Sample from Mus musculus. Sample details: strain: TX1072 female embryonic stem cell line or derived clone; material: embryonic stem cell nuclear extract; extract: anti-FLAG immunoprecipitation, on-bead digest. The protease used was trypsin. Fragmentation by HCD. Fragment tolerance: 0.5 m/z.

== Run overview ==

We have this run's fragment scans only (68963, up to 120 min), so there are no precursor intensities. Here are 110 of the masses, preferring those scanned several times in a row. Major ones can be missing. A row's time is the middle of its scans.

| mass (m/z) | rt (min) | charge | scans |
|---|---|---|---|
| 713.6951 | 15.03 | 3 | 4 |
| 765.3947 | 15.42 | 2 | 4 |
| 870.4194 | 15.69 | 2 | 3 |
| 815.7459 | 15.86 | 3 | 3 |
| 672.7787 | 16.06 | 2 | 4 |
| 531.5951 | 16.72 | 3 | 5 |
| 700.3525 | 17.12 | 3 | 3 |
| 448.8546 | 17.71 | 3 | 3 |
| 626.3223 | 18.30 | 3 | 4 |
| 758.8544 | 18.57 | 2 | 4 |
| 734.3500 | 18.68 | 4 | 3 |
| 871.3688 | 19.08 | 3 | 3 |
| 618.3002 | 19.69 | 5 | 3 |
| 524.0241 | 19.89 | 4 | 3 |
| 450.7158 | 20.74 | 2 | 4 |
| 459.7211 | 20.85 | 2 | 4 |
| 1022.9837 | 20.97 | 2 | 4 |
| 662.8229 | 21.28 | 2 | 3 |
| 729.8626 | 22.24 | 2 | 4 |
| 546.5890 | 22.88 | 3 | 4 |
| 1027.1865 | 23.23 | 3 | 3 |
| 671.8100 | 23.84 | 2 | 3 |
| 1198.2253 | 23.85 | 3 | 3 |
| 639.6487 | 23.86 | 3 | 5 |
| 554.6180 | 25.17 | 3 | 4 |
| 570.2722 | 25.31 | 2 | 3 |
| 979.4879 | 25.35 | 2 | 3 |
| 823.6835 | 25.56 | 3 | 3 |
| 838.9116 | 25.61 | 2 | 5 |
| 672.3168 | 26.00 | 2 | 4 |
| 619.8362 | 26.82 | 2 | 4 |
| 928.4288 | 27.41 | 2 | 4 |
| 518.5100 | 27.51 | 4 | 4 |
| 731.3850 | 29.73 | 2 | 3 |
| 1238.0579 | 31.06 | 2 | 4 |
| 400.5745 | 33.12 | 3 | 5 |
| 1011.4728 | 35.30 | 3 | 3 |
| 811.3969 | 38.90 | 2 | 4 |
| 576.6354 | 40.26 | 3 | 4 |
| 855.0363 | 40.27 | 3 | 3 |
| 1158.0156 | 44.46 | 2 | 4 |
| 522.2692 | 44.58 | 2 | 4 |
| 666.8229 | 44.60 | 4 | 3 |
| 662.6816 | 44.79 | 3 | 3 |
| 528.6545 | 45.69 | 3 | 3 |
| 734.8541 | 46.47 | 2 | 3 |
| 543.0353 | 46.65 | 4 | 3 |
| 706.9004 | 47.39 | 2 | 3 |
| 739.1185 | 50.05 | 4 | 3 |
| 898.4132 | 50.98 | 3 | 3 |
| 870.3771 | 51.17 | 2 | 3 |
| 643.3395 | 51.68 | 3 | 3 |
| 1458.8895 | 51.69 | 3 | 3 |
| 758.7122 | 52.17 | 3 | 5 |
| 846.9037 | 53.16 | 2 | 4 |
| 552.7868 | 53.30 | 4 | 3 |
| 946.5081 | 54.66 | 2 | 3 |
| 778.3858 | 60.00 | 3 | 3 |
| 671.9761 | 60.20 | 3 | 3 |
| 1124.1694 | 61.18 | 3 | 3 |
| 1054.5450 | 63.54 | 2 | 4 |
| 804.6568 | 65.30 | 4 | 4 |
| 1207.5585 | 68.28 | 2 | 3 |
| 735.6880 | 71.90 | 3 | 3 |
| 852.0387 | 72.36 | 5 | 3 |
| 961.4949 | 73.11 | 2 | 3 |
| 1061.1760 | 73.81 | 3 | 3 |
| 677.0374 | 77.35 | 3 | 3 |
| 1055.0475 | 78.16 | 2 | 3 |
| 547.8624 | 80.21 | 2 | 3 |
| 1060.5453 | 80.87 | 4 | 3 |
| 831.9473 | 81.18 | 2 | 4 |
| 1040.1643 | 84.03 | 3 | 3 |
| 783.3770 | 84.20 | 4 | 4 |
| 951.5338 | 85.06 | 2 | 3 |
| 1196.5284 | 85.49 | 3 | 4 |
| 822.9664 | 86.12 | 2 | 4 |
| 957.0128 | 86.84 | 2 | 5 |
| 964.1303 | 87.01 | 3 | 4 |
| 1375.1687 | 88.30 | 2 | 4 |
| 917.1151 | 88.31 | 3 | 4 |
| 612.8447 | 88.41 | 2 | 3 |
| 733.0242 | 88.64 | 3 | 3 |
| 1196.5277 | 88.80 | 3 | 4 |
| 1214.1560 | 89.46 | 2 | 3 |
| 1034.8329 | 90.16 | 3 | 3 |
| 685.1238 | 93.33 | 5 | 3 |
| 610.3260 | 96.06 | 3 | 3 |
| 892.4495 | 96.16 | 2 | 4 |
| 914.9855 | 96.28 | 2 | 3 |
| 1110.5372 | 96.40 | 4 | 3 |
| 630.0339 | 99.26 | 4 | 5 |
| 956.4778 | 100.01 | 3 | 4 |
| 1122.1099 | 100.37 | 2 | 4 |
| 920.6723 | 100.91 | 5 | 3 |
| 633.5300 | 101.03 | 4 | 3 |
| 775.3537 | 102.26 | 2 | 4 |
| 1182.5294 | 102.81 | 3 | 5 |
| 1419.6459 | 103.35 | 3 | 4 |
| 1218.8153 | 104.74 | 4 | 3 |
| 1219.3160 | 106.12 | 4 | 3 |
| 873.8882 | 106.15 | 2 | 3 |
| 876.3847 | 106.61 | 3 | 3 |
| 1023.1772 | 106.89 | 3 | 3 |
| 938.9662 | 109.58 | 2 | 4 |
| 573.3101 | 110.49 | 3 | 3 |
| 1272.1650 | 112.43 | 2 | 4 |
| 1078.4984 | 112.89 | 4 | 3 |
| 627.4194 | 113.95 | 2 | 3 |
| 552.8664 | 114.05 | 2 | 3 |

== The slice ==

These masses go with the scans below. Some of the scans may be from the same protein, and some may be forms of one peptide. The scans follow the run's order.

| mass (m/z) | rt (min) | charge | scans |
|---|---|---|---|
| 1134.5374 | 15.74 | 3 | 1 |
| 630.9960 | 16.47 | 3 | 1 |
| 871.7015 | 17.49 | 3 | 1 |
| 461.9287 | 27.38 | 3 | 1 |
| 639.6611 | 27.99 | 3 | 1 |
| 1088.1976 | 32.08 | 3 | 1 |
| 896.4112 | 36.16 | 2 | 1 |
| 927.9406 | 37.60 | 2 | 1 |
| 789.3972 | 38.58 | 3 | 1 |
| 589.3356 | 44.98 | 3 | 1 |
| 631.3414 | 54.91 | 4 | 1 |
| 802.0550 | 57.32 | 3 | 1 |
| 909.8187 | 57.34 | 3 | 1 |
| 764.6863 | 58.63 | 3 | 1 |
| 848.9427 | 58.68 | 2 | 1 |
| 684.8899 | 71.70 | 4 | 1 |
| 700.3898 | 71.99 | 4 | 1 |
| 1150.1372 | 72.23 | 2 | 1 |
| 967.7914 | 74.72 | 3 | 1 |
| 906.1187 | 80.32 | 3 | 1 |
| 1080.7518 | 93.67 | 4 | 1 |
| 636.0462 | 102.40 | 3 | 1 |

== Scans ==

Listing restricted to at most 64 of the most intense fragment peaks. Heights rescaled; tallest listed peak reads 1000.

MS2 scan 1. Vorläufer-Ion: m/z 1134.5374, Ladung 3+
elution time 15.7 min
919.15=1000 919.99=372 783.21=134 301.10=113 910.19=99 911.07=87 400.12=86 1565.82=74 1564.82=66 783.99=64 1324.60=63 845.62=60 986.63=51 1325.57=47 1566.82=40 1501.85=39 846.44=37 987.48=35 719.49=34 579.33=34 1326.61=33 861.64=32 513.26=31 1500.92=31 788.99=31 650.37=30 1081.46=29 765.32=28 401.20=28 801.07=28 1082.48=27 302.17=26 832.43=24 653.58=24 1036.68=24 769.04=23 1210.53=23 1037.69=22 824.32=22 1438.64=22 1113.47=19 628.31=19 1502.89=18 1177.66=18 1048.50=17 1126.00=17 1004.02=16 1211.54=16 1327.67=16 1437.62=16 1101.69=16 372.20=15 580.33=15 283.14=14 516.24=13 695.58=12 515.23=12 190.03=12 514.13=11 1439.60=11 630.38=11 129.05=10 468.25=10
Match: no reliable match

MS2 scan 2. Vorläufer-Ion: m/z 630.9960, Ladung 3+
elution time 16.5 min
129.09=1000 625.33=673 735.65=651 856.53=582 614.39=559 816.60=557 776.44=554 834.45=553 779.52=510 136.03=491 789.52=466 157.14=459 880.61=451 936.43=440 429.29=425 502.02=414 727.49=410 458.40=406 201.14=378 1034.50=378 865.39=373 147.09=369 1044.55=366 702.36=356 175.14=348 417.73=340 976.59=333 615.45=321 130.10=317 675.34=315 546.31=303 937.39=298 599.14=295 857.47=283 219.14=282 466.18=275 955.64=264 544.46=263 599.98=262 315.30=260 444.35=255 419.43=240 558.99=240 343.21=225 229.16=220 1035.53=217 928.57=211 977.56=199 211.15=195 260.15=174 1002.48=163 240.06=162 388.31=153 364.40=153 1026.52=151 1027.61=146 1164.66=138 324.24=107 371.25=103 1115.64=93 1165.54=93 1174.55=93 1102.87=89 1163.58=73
Match: KLENCNYAVELGKNPAK (0.99)
Source protein: Plastin-3 (Pls3, Q99K51)
Peak annotations:
m/z 147.09: y1
m/z 315.30: y3
m/z 429.29: y4
m/z 614.39: y6
m/z 727.49: y7
m/z 364.40: y7^2
m/z 856.53: y8
m/z 955.64: y9
m/z 1026.52: y10
m/z 371.25: b3
m/z 702.36: b6
m/z 865.39: b7
m/z 936.43: b8
m/z 1164.66: b10
m/z 558.99: b15^3
m/z 129.09: y1-18
m/z 343.21: a3 or y10^3
m/z 625.33: prec-18^3
m/z 136.03: immonium Y
m/z 857.47: y8 iso1
m/z 937.39: b8 iso1
m/z 1165.54: b10 iso1

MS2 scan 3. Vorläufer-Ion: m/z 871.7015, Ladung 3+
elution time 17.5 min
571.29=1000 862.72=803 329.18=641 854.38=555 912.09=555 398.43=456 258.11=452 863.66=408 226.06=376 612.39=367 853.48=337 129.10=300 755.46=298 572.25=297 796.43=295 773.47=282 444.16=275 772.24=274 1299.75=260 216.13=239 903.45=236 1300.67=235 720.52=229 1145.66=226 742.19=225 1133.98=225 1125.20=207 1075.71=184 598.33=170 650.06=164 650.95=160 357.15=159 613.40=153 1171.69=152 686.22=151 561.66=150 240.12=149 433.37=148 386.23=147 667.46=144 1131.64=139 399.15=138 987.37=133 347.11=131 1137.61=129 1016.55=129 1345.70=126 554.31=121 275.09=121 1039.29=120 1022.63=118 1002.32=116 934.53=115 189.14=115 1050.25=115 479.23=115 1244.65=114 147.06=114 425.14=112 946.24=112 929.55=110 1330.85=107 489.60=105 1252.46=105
Match: ETMCSSMNPIM(+15.99)AQCFDKSELSDK selected as M+2 (0.15) or ETMCSSM(+15.99)NPIMAQCFDKSELSDK selected as M+2 (0.10) or ETM(+15.99)CSSMNPIMAQCFDKSELSDK selected as M+2 (0.10)
Same sequence; the site is what is uncertain.
Source protein: Unconventional myosin-Ic (Myo1c, Q9WTI7), if the peptide is right
Peak annotations (best match):
m/z 147.06: y1
m/z 1171.69: y10
m/z 1299.75: y11
m/z 686.22: y12^2
m/z 987.37: y17^2
m/z 772.24: b14^2
m/z 1075.71: b19^2
m/z 129.10: y1-18
m/z 444.16: y4-18
m/z 612.39: b11-18^2
m/z 903.45: b16^2 or y8-18
m/z 1300.67: y11 iso1

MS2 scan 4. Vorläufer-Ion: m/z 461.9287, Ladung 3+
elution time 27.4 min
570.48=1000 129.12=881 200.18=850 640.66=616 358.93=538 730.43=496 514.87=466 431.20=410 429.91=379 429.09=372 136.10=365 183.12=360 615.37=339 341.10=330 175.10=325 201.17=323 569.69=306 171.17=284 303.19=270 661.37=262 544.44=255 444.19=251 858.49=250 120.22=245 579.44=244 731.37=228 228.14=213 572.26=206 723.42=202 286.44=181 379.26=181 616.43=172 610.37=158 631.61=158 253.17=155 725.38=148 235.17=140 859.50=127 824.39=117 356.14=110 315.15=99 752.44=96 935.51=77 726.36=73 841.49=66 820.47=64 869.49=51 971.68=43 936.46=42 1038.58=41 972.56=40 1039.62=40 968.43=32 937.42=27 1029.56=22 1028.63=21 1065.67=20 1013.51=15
Match: NLQGIKDALQQR (0.99)
Source protein: Dixin (Dixdc1, Q80Y83)
Peak annotations:
m/z 175.10: y1
m/z 303.19: y2
m/z 431.20: y3
m/z 544.44: y4
m/z 615.37: y5
m/z 730.43: y6
m/z 858.49: y7
m/z 429.91: y7^2
m/z 971.68: y8
m/z 1028.63: y9
m/z 514.87: y9^2
m/z 228.14: b2
m/z 356.14: b3
m/z 841.49: y7-17
m/z 752.44: b7-17
m/z 935.51: b9-18
m/z 200.18: a2
m/z 616.43: y5 iso1
m/z 731.37: y6 iso1
m/z 859.50: y7 iso1
m/z 936.46: b9-18 iso1

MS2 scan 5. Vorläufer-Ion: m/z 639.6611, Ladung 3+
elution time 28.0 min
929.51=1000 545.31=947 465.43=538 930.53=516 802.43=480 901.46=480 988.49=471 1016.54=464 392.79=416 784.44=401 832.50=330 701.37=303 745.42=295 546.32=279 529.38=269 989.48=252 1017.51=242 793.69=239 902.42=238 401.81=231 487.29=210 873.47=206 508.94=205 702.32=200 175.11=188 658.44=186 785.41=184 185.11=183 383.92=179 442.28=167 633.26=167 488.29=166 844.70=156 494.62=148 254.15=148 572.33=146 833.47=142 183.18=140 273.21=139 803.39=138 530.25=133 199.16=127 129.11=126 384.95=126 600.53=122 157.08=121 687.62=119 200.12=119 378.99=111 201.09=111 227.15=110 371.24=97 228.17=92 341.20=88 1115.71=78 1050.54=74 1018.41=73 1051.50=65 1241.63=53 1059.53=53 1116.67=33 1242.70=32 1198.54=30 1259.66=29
Match: RVDSNETVSPSSLPSSVR (0.99)
Source protein: Ubiquitin carboxyl-terminal hydrolase 53 (Usp53, P15975)
Peak annotations:
m/z 175.11: y1
m/z 545.31: y5
m/z 273.21: y5^2
m/z 658.44: y6
m/z 745.42: y7
m/z 832.50: y8
m/z 929.51: y9
m/z 465.43: y9^2
m/z 1016.54: y10
m/z 508.94: y10^2
m/z 1115.71: y11
m/z 371.24: b3
m/z 572.33: b5
m/z 701.37: b6
m/z 802.43: b7
m/z 401.81: b7^2
m/z 901.46: b8
m/z 988.49: b9
m/z 494.62: b9^2
m/z 1259.66: b12
m/z 157.08: y1-18
m/z 784.44: b7-18
m/z 1241.63: b12-18
m/z 873.47: a8
m/z 546.32: y5 iso1
m/z 785.41: b7-18 iso1
m/z 803.39: b7 iso1
m/z 833.47: y8 iso1
m/z 902.42: b8 iso1
m/z 930.53: y9 iso1
m/z 989.48: b9 iso1
m/z 1017.51: y10 iso1
m/z 1116.67: y11 iso1
m/z 1242.70: b12-18 iso1

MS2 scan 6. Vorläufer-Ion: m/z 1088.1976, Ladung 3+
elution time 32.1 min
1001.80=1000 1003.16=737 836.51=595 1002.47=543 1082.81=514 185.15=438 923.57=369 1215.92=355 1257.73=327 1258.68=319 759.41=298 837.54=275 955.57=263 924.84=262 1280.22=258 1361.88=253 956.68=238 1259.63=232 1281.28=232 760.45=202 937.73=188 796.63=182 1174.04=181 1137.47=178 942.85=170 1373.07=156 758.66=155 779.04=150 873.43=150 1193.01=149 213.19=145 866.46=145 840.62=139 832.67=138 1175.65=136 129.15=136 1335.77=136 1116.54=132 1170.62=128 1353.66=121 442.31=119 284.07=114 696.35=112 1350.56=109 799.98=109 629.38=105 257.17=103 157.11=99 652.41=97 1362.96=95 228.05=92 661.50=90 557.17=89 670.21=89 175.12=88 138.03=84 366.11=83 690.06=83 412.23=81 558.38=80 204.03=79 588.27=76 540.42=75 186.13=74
Match: ALVQQYEGQQKSPSESSCSSLTSPSPIHSAK selected as M+1 (0.90)
Source protein: Dixin (Dixdc1, Q80Y83)
Peak annotations:
m/z 442.31: y4
m/z 652.41: y6
m/z 836.51: y8
m/z 923.57: y9
m/z 1137.47: y11
m/z 1215.92: y24^2
m/z 1280.22: y25^2
m/z 1361.88: y26^2
m/z 185.15: b2
m/z 284.07: b3
m/z 412.23: b4
m/z 540.42: b5
m/z 924.84: b17^2
m/z 129.15: y1-18
m/z 157.11: a2

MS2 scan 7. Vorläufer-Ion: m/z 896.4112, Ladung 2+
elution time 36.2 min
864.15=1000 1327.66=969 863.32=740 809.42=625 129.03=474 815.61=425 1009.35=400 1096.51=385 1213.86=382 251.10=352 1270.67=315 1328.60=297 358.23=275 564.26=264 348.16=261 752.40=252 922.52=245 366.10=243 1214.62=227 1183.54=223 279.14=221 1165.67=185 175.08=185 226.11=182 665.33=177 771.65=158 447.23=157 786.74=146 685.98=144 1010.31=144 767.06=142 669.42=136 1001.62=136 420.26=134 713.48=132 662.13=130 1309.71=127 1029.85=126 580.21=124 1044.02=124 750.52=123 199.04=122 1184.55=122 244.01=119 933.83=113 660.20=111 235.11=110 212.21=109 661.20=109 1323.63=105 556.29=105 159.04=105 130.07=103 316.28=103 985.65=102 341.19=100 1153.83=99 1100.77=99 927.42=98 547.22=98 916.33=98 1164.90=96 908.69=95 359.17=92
Match: MFSVGSSSSLGSTGSSSAR (0.99)
Source protein: Serine/threonine-protein kinase ULK1 (Ulk1, O70405)
Peak annotations:
m/z 175.08: y1
m/z 420.26: y4
m/z 564.26: y6
m/z 665.33: y7
m/z 752.40: y8
m/z 809.42: y9
m/z 922.52: y10
m/z 1009.35: y11
m/z 1096.51: y12
m/z 1183.54: y13
m/z 1270.67: y14
m/z 1327.66: y15
m/z 279.14: b2
m/z 366.10: b3
m/z 547.22: y6-17
m/z 348.16: b3-18
m/z 447.23: b4-18
m/z 251.10: a2
m/z 1010.31: y11 iso1
m/z 1184.55: y13 iso1
m/z 1328.60: y15 iso1

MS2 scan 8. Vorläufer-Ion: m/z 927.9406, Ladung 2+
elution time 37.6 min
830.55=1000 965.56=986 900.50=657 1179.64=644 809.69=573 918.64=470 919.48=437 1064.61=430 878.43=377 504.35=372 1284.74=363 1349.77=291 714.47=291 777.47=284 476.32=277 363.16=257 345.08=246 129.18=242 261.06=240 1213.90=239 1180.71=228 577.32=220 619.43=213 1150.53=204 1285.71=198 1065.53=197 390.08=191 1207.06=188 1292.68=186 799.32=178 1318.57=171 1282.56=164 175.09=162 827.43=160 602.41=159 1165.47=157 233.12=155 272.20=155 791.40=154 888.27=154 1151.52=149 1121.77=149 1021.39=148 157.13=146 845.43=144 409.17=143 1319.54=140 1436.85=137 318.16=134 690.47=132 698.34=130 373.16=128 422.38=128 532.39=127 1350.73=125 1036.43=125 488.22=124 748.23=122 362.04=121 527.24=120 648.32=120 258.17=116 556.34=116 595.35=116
Match: MEGTSGLDVSTSASGSLQK (0.99)
Source protein: Mitotic spindle assembly checkpoint protein MAD1 (Mad1l1, Q9WTX8)
Peak annotations:
m/z 532.39: y5
m/z 619.43: y6
m/z 690.47: y7
m/z 777.47: y8
m/z 878.43: y9
m/z 965.56: y10
m/z 1064.61: y11
m/z 1179.64: y12
m/z 1292.68: y13
m/z 1349.77: y14
m/z 1436.85: y15
m/z 261.06: b2
m/z 318.16: b3
m/z 791.40: b8
m/z 1165.47: b12
m/z 129.18: y1-18
m/z 258.17: y2-17
m/z 602.41: y6-17
m/z 488.22: b5-18
m/z 233.12: a2
m/z 648.32: a7
m/z 918.64: prec-18^2
m/z 1065.53: y11 iso1
m/z 1180.71: y12 iso1
m/z 1350.73: y14 iso1

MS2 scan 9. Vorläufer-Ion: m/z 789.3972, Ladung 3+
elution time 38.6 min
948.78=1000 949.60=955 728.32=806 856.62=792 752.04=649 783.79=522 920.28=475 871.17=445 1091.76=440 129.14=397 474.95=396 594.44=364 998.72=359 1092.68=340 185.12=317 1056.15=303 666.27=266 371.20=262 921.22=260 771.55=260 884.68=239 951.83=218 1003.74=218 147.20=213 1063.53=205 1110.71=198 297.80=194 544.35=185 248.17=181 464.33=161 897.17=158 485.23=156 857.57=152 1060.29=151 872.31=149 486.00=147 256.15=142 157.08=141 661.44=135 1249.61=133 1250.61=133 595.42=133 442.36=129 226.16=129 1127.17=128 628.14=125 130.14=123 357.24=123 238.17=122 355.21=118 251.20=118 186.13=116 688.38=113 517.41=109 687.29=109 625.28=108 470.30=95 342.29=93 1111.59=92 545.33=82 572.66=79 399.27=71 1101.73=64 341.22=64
Match: LAADVGKGSSQREFNGLGDCLTK (0.99)
Source protein: ADP/ATP translocase 1 (Slc25a4, P48962)
Peak annotations:
m/z 147.20: y1
m/z 248.17: y2
m/z 464.33: y4
m/z 856.62: y16^2
m/z 948.78: y18^2
m/z 998.72: y19^2
m/z 666.27: y19^3
m/z 1056.15: y20^2
m/z 1091.76: y21^2
m/z 728.32: y21^3
m/z 1127.17: y22^2
m/z 752.04: y22^3
m/z 185.12: b2
m/z 256.15: b3
m/z 371.20: b4
m/z 470.30: b5
m/z 951.83: b19^2
m/z 1003.74: b20^2
m/z 1060.29: b21^2
m/z 1110.71: b22^2
m/z 129.14: y1-18
m/z 238.17: b3-18
m/z 1101.73: b22-18^2
m/z 157.08: a2
m/z 920.28: y9 or y17^2
m/z 783.79: prec-18^3

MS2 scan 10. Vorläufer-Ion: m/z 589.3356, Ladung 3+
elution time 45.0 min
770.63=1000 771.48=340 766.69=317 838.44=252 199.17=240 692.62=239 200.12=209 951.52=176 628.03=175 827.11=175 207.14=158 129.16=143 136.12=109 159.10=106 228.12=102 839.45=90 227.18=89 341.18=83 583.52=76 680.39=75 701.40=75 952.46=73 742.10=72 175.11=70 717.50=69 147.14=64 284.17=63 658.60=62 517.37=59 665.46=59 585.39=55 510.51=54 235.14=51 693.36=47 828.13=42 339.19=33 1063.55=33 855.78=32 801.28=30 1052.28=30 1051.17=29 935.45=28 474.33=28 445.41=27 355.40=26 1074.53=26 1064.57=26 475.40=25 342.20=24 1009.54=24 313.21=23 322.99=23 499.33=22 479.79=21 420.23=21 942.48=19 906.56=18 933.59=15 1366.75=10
Match: LLGVEGTTLREALTHR (0.98)
Source protein: Unconventional myosin-Ic (Myo1c, Q9WTI7)
Peak annotations:
m/z 175.11: y1
m/z 207.14: y3^2
m/z 628.03: y11^2
m/z 692.62: y12^2
m/z 742.10: y13^2
m/z 770.63: y14^2
m/z 827.11: y15^2
m/z 227.18: b2
m/z 284.17: b3
m/z 585.39: b11^2
m/z 199.17: a2
m/z 583.52: prec-18^3

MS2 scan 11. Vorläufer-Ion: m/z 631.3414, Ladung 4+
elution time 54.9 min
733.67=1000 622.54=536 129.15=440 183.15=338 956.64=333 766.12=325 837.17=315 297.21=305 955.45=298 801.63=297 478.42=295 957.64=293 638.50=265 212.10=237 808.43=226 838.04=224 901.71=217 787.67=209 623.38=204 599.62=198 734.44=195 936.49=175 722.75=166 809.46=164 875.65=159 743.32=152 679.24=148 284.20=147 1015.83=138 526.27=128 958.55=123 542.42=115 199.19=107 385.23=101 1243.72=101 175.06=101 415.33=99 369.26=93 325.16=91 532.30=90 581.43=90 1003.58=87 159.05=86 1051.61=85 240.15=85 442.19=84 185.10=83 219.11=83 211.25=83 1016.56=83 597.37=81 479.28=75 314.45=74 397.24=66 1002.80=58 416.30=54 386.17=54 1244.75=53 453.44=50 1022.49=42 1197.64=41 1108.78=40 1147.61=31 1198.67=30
Match: GGPIPADLEAASSLPSSKEVAELRK (0.99)
Source protein: Mitotic spindle assembly checkpoint protein MAD1 (Mad1l1, Q9WTX8)
Peak annotations:
m/z 1243.72: y11
m/z 622.54: y11^2
m/z 679.24: y12^2
m/z 722.75: y13^2
m/z 766.12: y14^2
m/z 801.63: y15^2
m/z 837.17: y16^2
m/z 901.71: y17^2
m/z 1015.83: y19^2
m/z 733.67: y21^3
m/z 212.10: b3
m/z 325.16: b4
m/z 129.15: y1-18
m/z 297.21: a4
m/z 1244.75: y11 iso1

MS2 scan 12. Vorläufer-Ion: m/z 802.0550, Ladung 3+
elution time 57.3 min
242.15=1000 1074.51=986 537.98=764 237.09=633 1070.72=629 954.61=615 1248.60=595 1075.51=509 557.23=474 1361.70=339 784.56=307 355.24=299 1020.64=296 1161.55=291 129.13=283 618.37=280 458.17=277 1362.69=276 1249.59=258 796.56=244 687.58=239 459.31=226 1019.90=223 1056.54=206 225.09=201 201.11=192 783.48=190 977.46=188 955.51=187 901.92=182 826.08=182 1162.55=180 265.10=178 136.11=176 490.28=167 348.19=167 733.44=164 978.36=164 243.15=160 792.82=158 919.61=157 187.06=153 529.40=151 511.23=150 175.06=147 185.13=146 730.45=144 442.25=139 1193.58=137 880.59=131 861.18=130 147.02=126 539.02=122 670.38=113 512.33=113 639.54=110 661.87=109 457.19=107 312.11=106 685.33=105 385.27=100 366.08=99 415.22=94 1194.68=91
Match: TYTMGEASVASLHEDEQGIIPR (0.99)
Source protein: Kinesin-like protein KIF7 (Kif7, B7ZNG0)
Peak annotations:
m/z 175.06: y1
m/z 385.27: y3
m/z 1056.54: y9
m/z 1193.58: y10
m/z 826.08: y15^2
m/z 954.61: y18^2
m/z 1019.90: y19^2
m/z 1070.72: y20^2
m/z 265.10: b2
m/z 366.08: b3
m/z 348.19: b3-18
m/z 730.45: b14-18^2
m/z 237.09: a2
m/z 136.11: immonium Y
m/z 1194.68: y10 iso1

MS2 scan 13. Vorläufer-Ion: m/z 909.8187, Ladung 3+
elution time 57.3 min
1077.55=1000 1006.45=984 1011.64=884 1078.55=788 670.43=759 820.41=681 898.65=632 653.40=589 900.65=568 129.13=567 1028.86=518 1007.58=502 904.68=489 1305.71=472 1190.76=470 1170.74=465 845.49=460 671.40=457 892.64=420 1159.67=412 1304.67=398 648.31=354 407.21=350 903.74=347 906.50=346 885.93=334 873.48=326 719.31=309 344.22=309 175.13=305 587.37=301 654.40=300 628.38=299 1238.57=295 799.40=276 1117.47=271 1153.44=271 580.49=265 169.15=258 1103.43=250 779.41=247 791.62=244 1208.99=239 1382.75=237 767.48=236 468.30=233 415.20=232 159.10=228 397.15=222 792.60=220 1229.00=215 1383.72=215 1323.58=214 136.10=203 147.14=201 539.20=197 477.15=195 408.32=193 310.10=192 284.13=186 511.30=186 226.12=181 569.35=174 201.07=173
Match: no reliable match

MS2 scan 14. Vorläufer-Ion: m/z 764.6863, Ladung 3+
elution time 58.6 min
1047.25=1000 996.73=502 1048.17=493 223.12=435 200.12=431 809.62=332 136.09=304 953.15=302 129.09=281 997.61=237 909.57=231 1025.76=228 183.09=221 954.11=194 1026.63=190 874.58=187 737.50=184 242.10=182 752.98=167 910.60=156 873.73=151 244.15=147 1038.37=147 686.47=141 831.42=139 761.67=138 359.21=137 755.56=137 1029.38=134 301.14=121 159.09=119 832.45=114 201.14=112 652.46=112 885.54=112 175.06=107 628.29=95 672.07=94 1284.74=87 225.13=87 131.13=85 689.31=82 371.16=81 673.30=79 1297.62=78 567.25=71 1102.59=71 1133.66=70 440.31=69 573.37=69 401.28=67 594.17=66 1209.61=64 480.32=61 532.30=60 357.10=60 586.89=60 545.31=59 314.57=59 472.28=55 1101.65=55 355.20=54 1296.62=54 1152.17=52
Match: AQTSSAESSFSFCKEEVDALR (0.99)
Source protein: Mitotic spindle assembly checkpoint protein MAD1 (Mad1l1, Q9WTX8)
Peak annotations:
m/z 175.06: y1
m/z 359.21: y3
m/z 573.37: y5
m/z 831.42: y7
m/z 480.32: y8^2
m/z 1209.61: y10
m/z 1296.62: y11
m/z 809.62: y14^2
m/z 873.73: y15^2
m/z 909.57: y16^2
m/z 953.15: y17^2
m/z 996.73: y18^2
m/z 1047.25: y19^2
m/z 200.12: b2
m/z 301.14: b3
m/z 183.09: b2-17
m/z 371.16: b4-17

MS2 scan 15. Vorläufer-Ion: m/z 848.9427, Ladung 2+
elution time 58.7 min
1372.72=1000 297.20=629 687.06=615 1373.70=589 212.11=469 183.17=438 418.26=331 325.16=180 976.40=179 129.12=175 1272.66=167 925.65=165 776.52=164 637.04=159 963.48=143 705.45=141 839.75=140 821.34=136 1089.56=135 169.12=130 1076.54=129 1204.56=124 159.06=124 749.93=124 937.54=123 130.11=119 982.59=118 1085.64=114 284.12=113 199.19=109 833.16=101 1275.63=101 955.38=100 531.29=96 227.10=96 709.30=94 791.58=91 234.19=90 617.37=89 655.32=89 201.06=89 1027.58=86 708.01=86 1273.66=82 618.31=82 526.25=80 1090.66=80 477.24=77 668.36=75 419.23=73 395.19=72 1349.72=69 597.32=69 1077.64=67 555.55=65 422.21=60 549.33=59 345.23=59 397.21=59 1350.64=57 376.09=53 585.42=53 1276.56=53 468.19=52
Relative to scan 11, this peptide measures about 825.47 Da lighter. Recurring here: scan 11's b3 and b4. Shifted by that mass: that scan's y11 to 418.26 (y4 here).
Match: GGPIPADLEAASSLPSSK (0.99)
Source protein: Mitotic spindle assembly checkpoint protein MAD1 (Mad1l1, Q9WTX8)
Peak annotations:
m/z 234.19: y2
m/z 418.26: y4
m/z 531.29: y5
m/z 618.31: y6
m/z 705.45: y7
m/z 776.52: y8
m/z 976.40: y10
m/z 1089.56: y11
m/z 1204.56: y12
m/z 1275.63: y13
m/z 1372.72: y14
m/z 687.06: y14^2
m/z 212.11: b3
m/z 325.16: b4
m/z 422.21: b5
m/z 129.12: y1-18
m/z 297.20: a4
m/z 839.75: prec-18^2
m/z 419.23: y4 iso1
m/z 1090.66: y11 iso1
m/z 1276.56: y13 iso1
m/z 1373.70: y14 iso1

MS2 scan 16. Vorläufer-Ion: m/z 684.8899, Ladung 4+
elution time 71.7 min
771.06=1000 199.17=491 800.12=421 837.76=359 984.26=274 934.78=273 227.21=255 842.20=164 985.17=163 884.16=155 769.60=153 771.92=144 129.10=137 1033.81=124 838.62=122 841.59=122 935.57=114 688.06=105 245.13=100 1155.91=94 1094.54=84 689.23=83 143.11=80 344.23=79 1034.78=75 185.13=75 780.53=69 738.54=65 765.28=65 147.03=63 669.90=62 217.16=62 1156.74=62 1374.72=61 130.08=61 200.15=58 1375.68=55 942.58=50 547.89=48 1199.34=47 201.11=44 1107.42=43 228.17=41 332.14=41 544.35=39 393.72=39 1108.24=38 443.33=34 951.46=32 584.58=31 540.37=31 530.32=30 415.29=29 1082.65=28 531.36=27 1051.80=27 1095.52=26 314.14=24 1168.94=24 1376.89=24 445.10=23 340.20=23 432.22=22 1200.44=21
Match: IILSPFVVTTKYPTFQDRPVSSLK (0.99)
Source protein: SH3 domain-binding protein 4 (Sh3bp4, Q921I6)
Peak annotations:
m/z 147.03: y1
m/z 393.72: y7^2
m/z 1374.72: y12
m/z 688.06: y12^2
m/z 769.60: y13^2
m/z 884.16: y15^2
m/z 934.78: y16^2
m/z 984.26: y17^2
m/z 1033.81: y18^2
m/z 1107.42: y19^2
m/z 1155.91: y20^2
m/z 771.06: y20^3
m/z 1199.34: y21^2
m/z 800.12: y21^3
m/z 837.76: y22^3
m/z 227.21: b2
m/z 340.20: b3
m/z 129.10: y1-18
m/z 199.17: a2
m/z 841.59: a8
m/z 942.58: a9
m/z 1375.68: y12 iso1

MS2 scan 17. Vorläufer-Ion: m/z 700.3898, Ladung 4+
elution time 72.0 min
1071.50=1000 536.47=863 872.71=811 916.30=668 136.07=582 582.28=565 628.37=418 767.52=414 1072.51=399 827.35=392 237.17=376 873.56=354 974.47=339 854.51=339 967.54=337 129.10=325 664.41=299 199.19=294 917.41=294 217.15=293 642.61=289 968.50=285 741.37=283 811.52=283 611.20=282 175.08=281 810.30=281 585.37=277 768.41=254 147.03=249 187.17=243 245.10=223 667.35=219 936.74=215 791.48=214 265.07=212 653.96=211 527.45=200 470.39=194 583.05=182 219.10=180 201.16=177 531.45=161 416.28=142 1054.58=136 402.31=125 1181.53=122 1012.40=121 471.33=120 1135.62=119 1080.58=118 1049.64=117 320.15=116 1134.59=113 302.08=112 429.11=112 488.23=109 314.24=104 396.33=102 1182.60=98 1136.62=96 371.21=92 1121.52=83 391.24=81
Match: IIAKGEELLSPLN(+0.98)LEQAAYARDALAK (0.45) or IIAKGEELLSPLNLEQAAYARDALAK selected as M+1 (0.20) or IIAKGEELLSPLNLEQ(+0.98)AAYARDALAK (0.10)
Source protein: Unconventional myosin-Ic (Myo1c, Q9WTI7), if the peptide is right
Peak annotations (best match):
m/z 147.03: y1
m/z 402.31: y4
m/z 1049.64: y10
m/z 653.96: y12^2
m/z 872.71: y16^2
m/z 582.28: y16^3
m/z 916.30: y17^2
m/z 741.37: b7
m/z 371.21: b7^2
m/z 854.51: b8
m/z 967.54: b9
m/z 1054.58: b10
m/z 811.52: b15^2
m/z 129.10: y1-18
m/z 201.16: y2-17
m/z 314.24: y3-17
m/z 1134.59: b11-17
m/z 199.19: a2
m/z 136.07: immonium Y

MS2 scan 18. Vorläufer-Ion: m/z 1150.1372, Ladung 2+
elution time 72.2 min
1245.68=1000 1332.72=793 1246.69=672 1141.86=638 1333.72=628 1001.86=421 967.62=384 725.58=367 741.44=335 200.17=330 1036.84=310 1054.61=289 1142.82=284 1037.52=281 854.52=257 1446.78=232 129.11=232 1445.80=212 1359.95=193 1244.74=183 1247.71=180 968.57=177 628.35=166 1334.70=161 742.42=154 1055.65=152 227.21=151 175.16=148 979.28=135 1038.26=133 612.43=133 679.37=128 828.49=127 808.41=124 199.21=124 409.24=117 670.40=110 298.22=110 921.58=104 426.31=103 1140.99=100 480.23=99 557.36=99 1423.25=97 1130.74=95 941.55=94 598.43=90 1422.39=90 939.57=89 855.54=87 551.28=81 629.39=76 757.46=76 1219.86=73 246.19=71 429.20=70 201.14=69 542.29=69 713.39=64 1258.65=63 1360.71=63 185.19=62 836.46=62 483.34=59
Match: IIAKGEELLSPLNLEQAAYAR (0.99)
Source protein: Unconventional myosin-Ic (Myo1c, Q9WTI7)
Peak annotations:
m/z 175.16: y1
m/z 246.19: y2
m/z 409.24: y3
m/z 480.23: y4
m/z 551.28: y5
m/z 679.37: y6
m/z 808.41: y7
m/z 921.58: y8
m/z 1245.68: y11
m/z 1332.72: y12
m/z 1445.80: y13
m/z 1001.86: y18^2
m/z 1036.84: y19^2
m/z 227.21: b2
m/z 298.22: b3
m/z 426.31: b4
m/z 483.34: b5
m/z 612.43: b6
m/z 741.44: b7
m/z 854.52: b8
m/z 967.62: b9
m/z 1054.61: b10
m/z 836.46: b8-18
m/z 199.21: a2
m/z 713.39: a7
m/z 939.57: a9
m/z 1140.99: prec-18^2
m/z 742.42: b7 iso1
m/z 855.54: b8 iso1
m/z 968.57: b9 iso1
m/z 1055.65: b10 iso1
m/z 1246.69: y11 iso1
m/z 1333.72: y12 iso1
m/z 1446.78: y13 iso1

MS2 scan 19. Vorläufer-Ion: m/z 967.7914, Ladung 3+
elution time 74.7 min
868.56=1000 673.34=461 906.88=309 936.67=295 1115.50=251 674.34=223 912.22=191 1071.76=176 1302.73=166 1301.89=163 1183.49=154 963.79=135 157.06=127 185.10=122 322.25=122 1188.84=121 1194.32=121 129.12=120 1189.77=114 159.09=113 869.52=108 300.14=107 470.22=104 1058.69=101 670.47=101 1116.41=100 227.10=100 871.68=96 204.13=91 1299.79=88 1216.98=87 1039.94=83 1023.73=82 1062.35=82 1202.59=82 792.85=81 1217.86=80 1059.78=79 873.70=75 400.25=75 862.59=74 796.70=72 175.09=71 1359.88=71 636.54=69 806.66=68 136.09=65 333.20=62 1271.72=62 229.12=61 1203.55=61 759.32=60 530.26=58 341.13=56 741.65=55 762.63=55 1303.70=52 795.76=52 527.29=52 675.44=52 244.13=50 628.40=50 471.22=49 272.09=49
Match: ALDPEFGTVKEEVFHDDDAIPGWEGK (0.90)
Source protein: Dixin (Dixdc1, Q80Y83)
Peak annotations:
m/z 204.13: y2
m/z 333.20: y3
m/z 1202.59: y11
m/z 670.47: y12^2
m/z 1188.84: y21^2
m/z 1301.89: y23^2
m/z 868.56: y23^3
m/z 906.88: y24^3
m/z 185.10: b2
m/z 300.14: b3
m/z 129.12: y1-18
m/z 157.06: a2
m/z 272.09: a3
m/z 673.34: y6 or b6
m/z 1058.69: b19^2 or b10
m/z 1115.50: y20^2 or b20^2
m/z 159.09: immonium W
m/z 1203.55: y11 iso1

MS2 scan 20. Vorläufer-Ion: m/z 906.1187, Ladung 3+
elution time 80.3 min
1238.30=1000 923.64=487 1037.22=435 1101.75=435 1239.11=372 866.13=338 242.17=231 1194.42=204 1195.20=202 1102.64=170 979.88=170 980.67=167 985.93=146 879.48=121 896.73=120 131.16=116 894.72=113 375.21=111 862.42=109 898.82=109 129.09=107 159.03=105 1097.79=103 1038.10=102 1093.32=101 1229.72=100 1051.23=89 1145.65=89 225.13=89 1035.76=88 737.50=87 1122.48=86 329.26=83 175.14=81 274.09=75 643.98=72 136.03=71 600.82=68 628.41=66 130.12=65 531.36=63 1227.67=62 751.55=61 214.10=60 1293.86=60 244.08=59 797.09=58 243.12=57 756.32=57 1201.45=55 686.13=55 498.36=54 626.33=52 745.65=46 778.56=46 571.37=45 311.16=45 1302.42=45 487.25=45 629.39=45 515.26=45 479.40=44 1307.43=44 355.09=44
Match: LQSWENLDQTMGLNLRTPEDLSR (0.99)
Source protein: Mitotic spindle assembly checkpoint protein MAD1 (Mad1l1, Q9WTX8)
Peak annotations:
m/z 175.14: y1
m/z 375.21: y3
m/z 600.82: y10^2
m/z 751.55: y13^2
m/z 866.13: y15^2
m/z 923.64: y16^2
m/z 979.88: y17^2
m/z 1037.22: y18^2
m/z 1101.75: y19^2
m/z 1194.42: y20^2
m/z 1238.30: y21^2
m/z 1302.42: y22^2
m/z 242.17: b2
m/z 329.26: b3
m/z 515.26: b4
m/z 244.08: y2-18
m/z 225.13: b2-17
m/z 311.16: b3-18
m/z 498.36: b4-17
m/z 626.33: b5-18
m/z 214.10: a2
m/z 159.03: immonium W

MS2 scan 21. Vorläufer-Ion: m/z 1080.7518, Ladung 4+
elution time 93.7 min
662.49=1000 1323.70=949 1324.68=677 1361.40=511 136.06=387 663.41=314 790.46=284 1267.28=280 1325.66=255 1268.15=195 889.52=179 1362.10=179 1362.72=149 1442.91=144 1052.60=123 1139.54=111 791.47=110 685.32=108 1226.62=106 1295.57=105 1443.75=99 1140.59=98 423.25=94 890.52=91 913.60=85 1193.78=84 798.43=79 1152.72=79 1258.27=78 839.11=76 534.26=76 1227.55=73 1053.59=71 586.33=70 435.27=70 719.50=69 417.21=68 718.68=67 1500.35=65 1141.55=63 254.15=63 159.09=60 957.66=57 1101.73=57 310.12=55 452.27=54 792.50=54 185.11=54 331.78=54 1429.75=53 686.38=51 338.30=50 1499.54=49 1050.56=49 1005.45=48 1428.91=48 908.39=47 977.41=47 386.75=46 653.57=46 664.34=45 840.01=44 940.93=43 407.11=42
Match: GDHLYVLDTSGGEWWYAHNTTEMGYIPSSYVQPLNYR (0.99)
Source protein: SH3 domain-binding protein 4 (Sh3bp4, Q921I6)
Peak annotations:
m/z 338.30: y2
m/z 452.27: y3
m/z 662.49: y5
m/z 331.78: y5^2
m/z 790.46: y6
m/z 889.52: y7
m/z 1052.60: y8
m/z 1139.54: y9
m/z 1226.62: y10
m/z 1323.70: y11
m/z 310.12: b3
m/z 423.25: b4
m/z 586.33: b5
m/z 685.32: b6
m/z 798.43: b7
m/z 913.60: b8
m/z 1267.28: b22^2
m/z 1361.40: b24^2
m/z 1442.91: b25^2
m/z 435.27: y3-17
m/z 1193.78: b21-18^2
m/z 1258.27: b22-18^2
m/z 136.06: immonium Y
m/z 159.09: immonium W
m/z 663.41: y5 iso1
m/z 686.38: b6 iso1
m/z 791.47: y6 iso1
m/z 890.52: y7 iso1
m/z 1053.59: y8 iso1
m/z 1227.55: y10 iso1
m/z 1324.68: y11 iso1

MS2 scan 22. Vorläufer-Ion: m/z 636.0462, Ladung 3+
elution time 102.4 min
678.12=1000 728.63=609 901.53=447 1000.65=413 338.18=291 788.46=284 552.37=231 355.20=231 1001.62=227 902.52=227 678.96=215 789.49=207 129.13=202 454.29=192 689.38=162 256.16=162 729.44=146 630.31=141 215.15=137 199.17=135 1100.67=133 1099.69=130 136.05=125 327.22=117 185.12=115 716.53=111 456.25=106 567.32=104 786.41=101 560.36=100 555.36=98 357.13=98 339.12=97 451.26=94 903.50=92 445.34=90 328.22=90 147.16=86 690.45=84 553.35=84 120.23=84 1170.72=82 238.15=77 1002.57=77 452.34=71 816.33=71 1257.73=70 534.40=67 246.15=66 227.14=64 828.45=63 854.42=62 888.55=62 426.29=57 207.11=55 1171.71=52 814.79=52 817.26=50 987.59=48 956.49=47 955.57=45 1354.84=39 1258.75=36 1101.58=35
Match: (-17.03)-QLLLTPSAVVIVEDAKVK (0.99)
Source protein: Unconventional myosin-Ic (Myo1c, Q9WTI7)
Peak annotations:
m/z 147.16: y1
m/z 246.15: y2
m/z 445.34: y4
m/z 560.36: y5
m/z 689.38: y6
m/z 788.46: y7
m/z 901.53: y8
m/z 1000.65: y9
m/z 1099.69: y10
m/z 1170.72: y11
m/z 1257.73: y12
m/z 1354.84: y13
m/z 678.12: y13^2
m/z 728.63: y14^2
m/z 338.18: b3
m/z 451.26: b4
m/z 552.37: b5
m/z 129.13: y1-18
m/z 207.11: b2-18
m/z 534.40: b5-18
m/z 888.55: b9-18
m/z 987.59: b10-18
m/z 1100.67: b11-18
m/z 630.31: prec-18^3
m/z 553.35: b5 iso1
m/z 690.45: y6 iso1
m/z 902.52: y8 iso1
m/z 1001.62: y9 iso1
m/z 1101.58: b11-18 iso1
m/z 1171.71: y11 iso1
m/z 1258.75: y12 iso1

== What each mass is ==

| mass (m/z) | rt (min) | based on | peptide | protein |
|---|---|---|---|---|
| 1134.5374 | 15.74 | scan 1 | not assigned | - |
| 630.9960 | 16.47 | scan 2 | KLENCNYAVELGKNPAK | Pls3 |
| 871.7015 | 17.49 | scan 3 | ETMCSSMNPIM(+15.99)AQCFDKSELSDK selected as M+2 (only a guess) | Myo1c, if the peptide is right |
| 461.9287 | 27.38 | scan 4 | NLQGIKDALQQR | Dixdc1 |
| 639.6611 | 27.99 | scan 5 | RVDSNETVSPSSLPSSVR | Usp53 |
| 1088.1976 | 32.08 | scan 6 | ALVQQYEGQQKSPSESSCSSLTSPSPIHSAK selected as M+1 | Dixdc1 |
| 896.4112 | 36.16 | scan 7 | MFSVGSSSSLGSTGSSSAR | Ulk1 |
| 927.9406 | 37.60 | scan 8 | MEGTSGLDVSTSASGSLQK | Mad1l1 |
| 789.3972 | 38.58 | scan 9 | LAADVGKGSSQREFNGLGDCLTK | Slc25a4 |
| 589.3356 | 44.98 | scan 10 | LLGVEGTTLREALTHR | Myo1c |
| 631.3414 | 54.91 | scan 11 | GGPIPADLEAASSLPSSKEVAELRK | Mad1l1 |
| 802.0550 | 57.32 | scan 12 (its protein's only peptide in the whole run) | TYTMGEASVASLHEDEQGIIPR | Kif7 (rests on one peptide) |
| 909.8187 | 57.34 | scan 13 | not assigned | - |
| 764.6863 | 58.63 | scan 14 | AQTSSAESSFSFCKEEVDALR | Mad1l1 |
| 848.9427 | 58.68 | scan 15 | GGPIPADLEAASSLPSSK | Mad1l1 |
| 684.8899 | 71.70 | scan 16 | IILSPFVVTTKYPTFQDRPVSSLK | Sh3bp4 |
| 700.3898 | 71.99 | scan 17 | IIAKGEELLSPLN(+0.98)LEQAAYARDALAK (only a guess) | Myo1c, if the peptide is right |
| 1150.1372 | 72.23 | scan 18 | IIAKGEELLSPLNLEQAAYAR | Myo1c |
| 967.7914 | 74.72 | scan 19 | ALDPEFGTVKEEVFHDDDAIPGWEGK | Dixdc1 |
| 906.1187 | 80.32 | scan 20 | LQSWENLDQTMGLNLRTPEDLSR | Mad1l1 |
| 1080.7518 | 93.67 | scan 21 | GDHLYVLDTSGGEWWYAHNTTEMGYIPSSYVQPLNYR | Sh3bp4 |
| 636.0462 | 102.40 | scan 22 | (-17.03)-QLLLTPSAVVIVEDAKVK | Myo1c |

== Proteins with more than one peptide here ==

- Scans 4, 6 and 19: 3 peptides of Dixin (Dixdc1, Q80Y83). These scans cover residues 226-256, 392-403 and 674-699 of its 711 residues.
- Scans 8, 11, 14, 15 and 20: 5 peptides of Mitotic spindle assembly checkpoint protein MAD1 (Mad1l1, Q9WTX8). These scans cover residues 25-43, 314-336, 482-502 and 581-605 of its 717 residues.
- Scans 10, 18 and 22: 3 peptides of Unconventional myosin-Ic (Myo1c, Q9WTI7). These scans cover residues 341-356, 358-378 and 939-956 of its 1063 residues. Scans 3 and 17 may belong here too.
- Scans 16 and 21: 2 peptides of SH3 domain-binding protein 4 (Sh3bp4, Q921I6). These scans cover residues 79-115 and 633-656 of its 962 residues.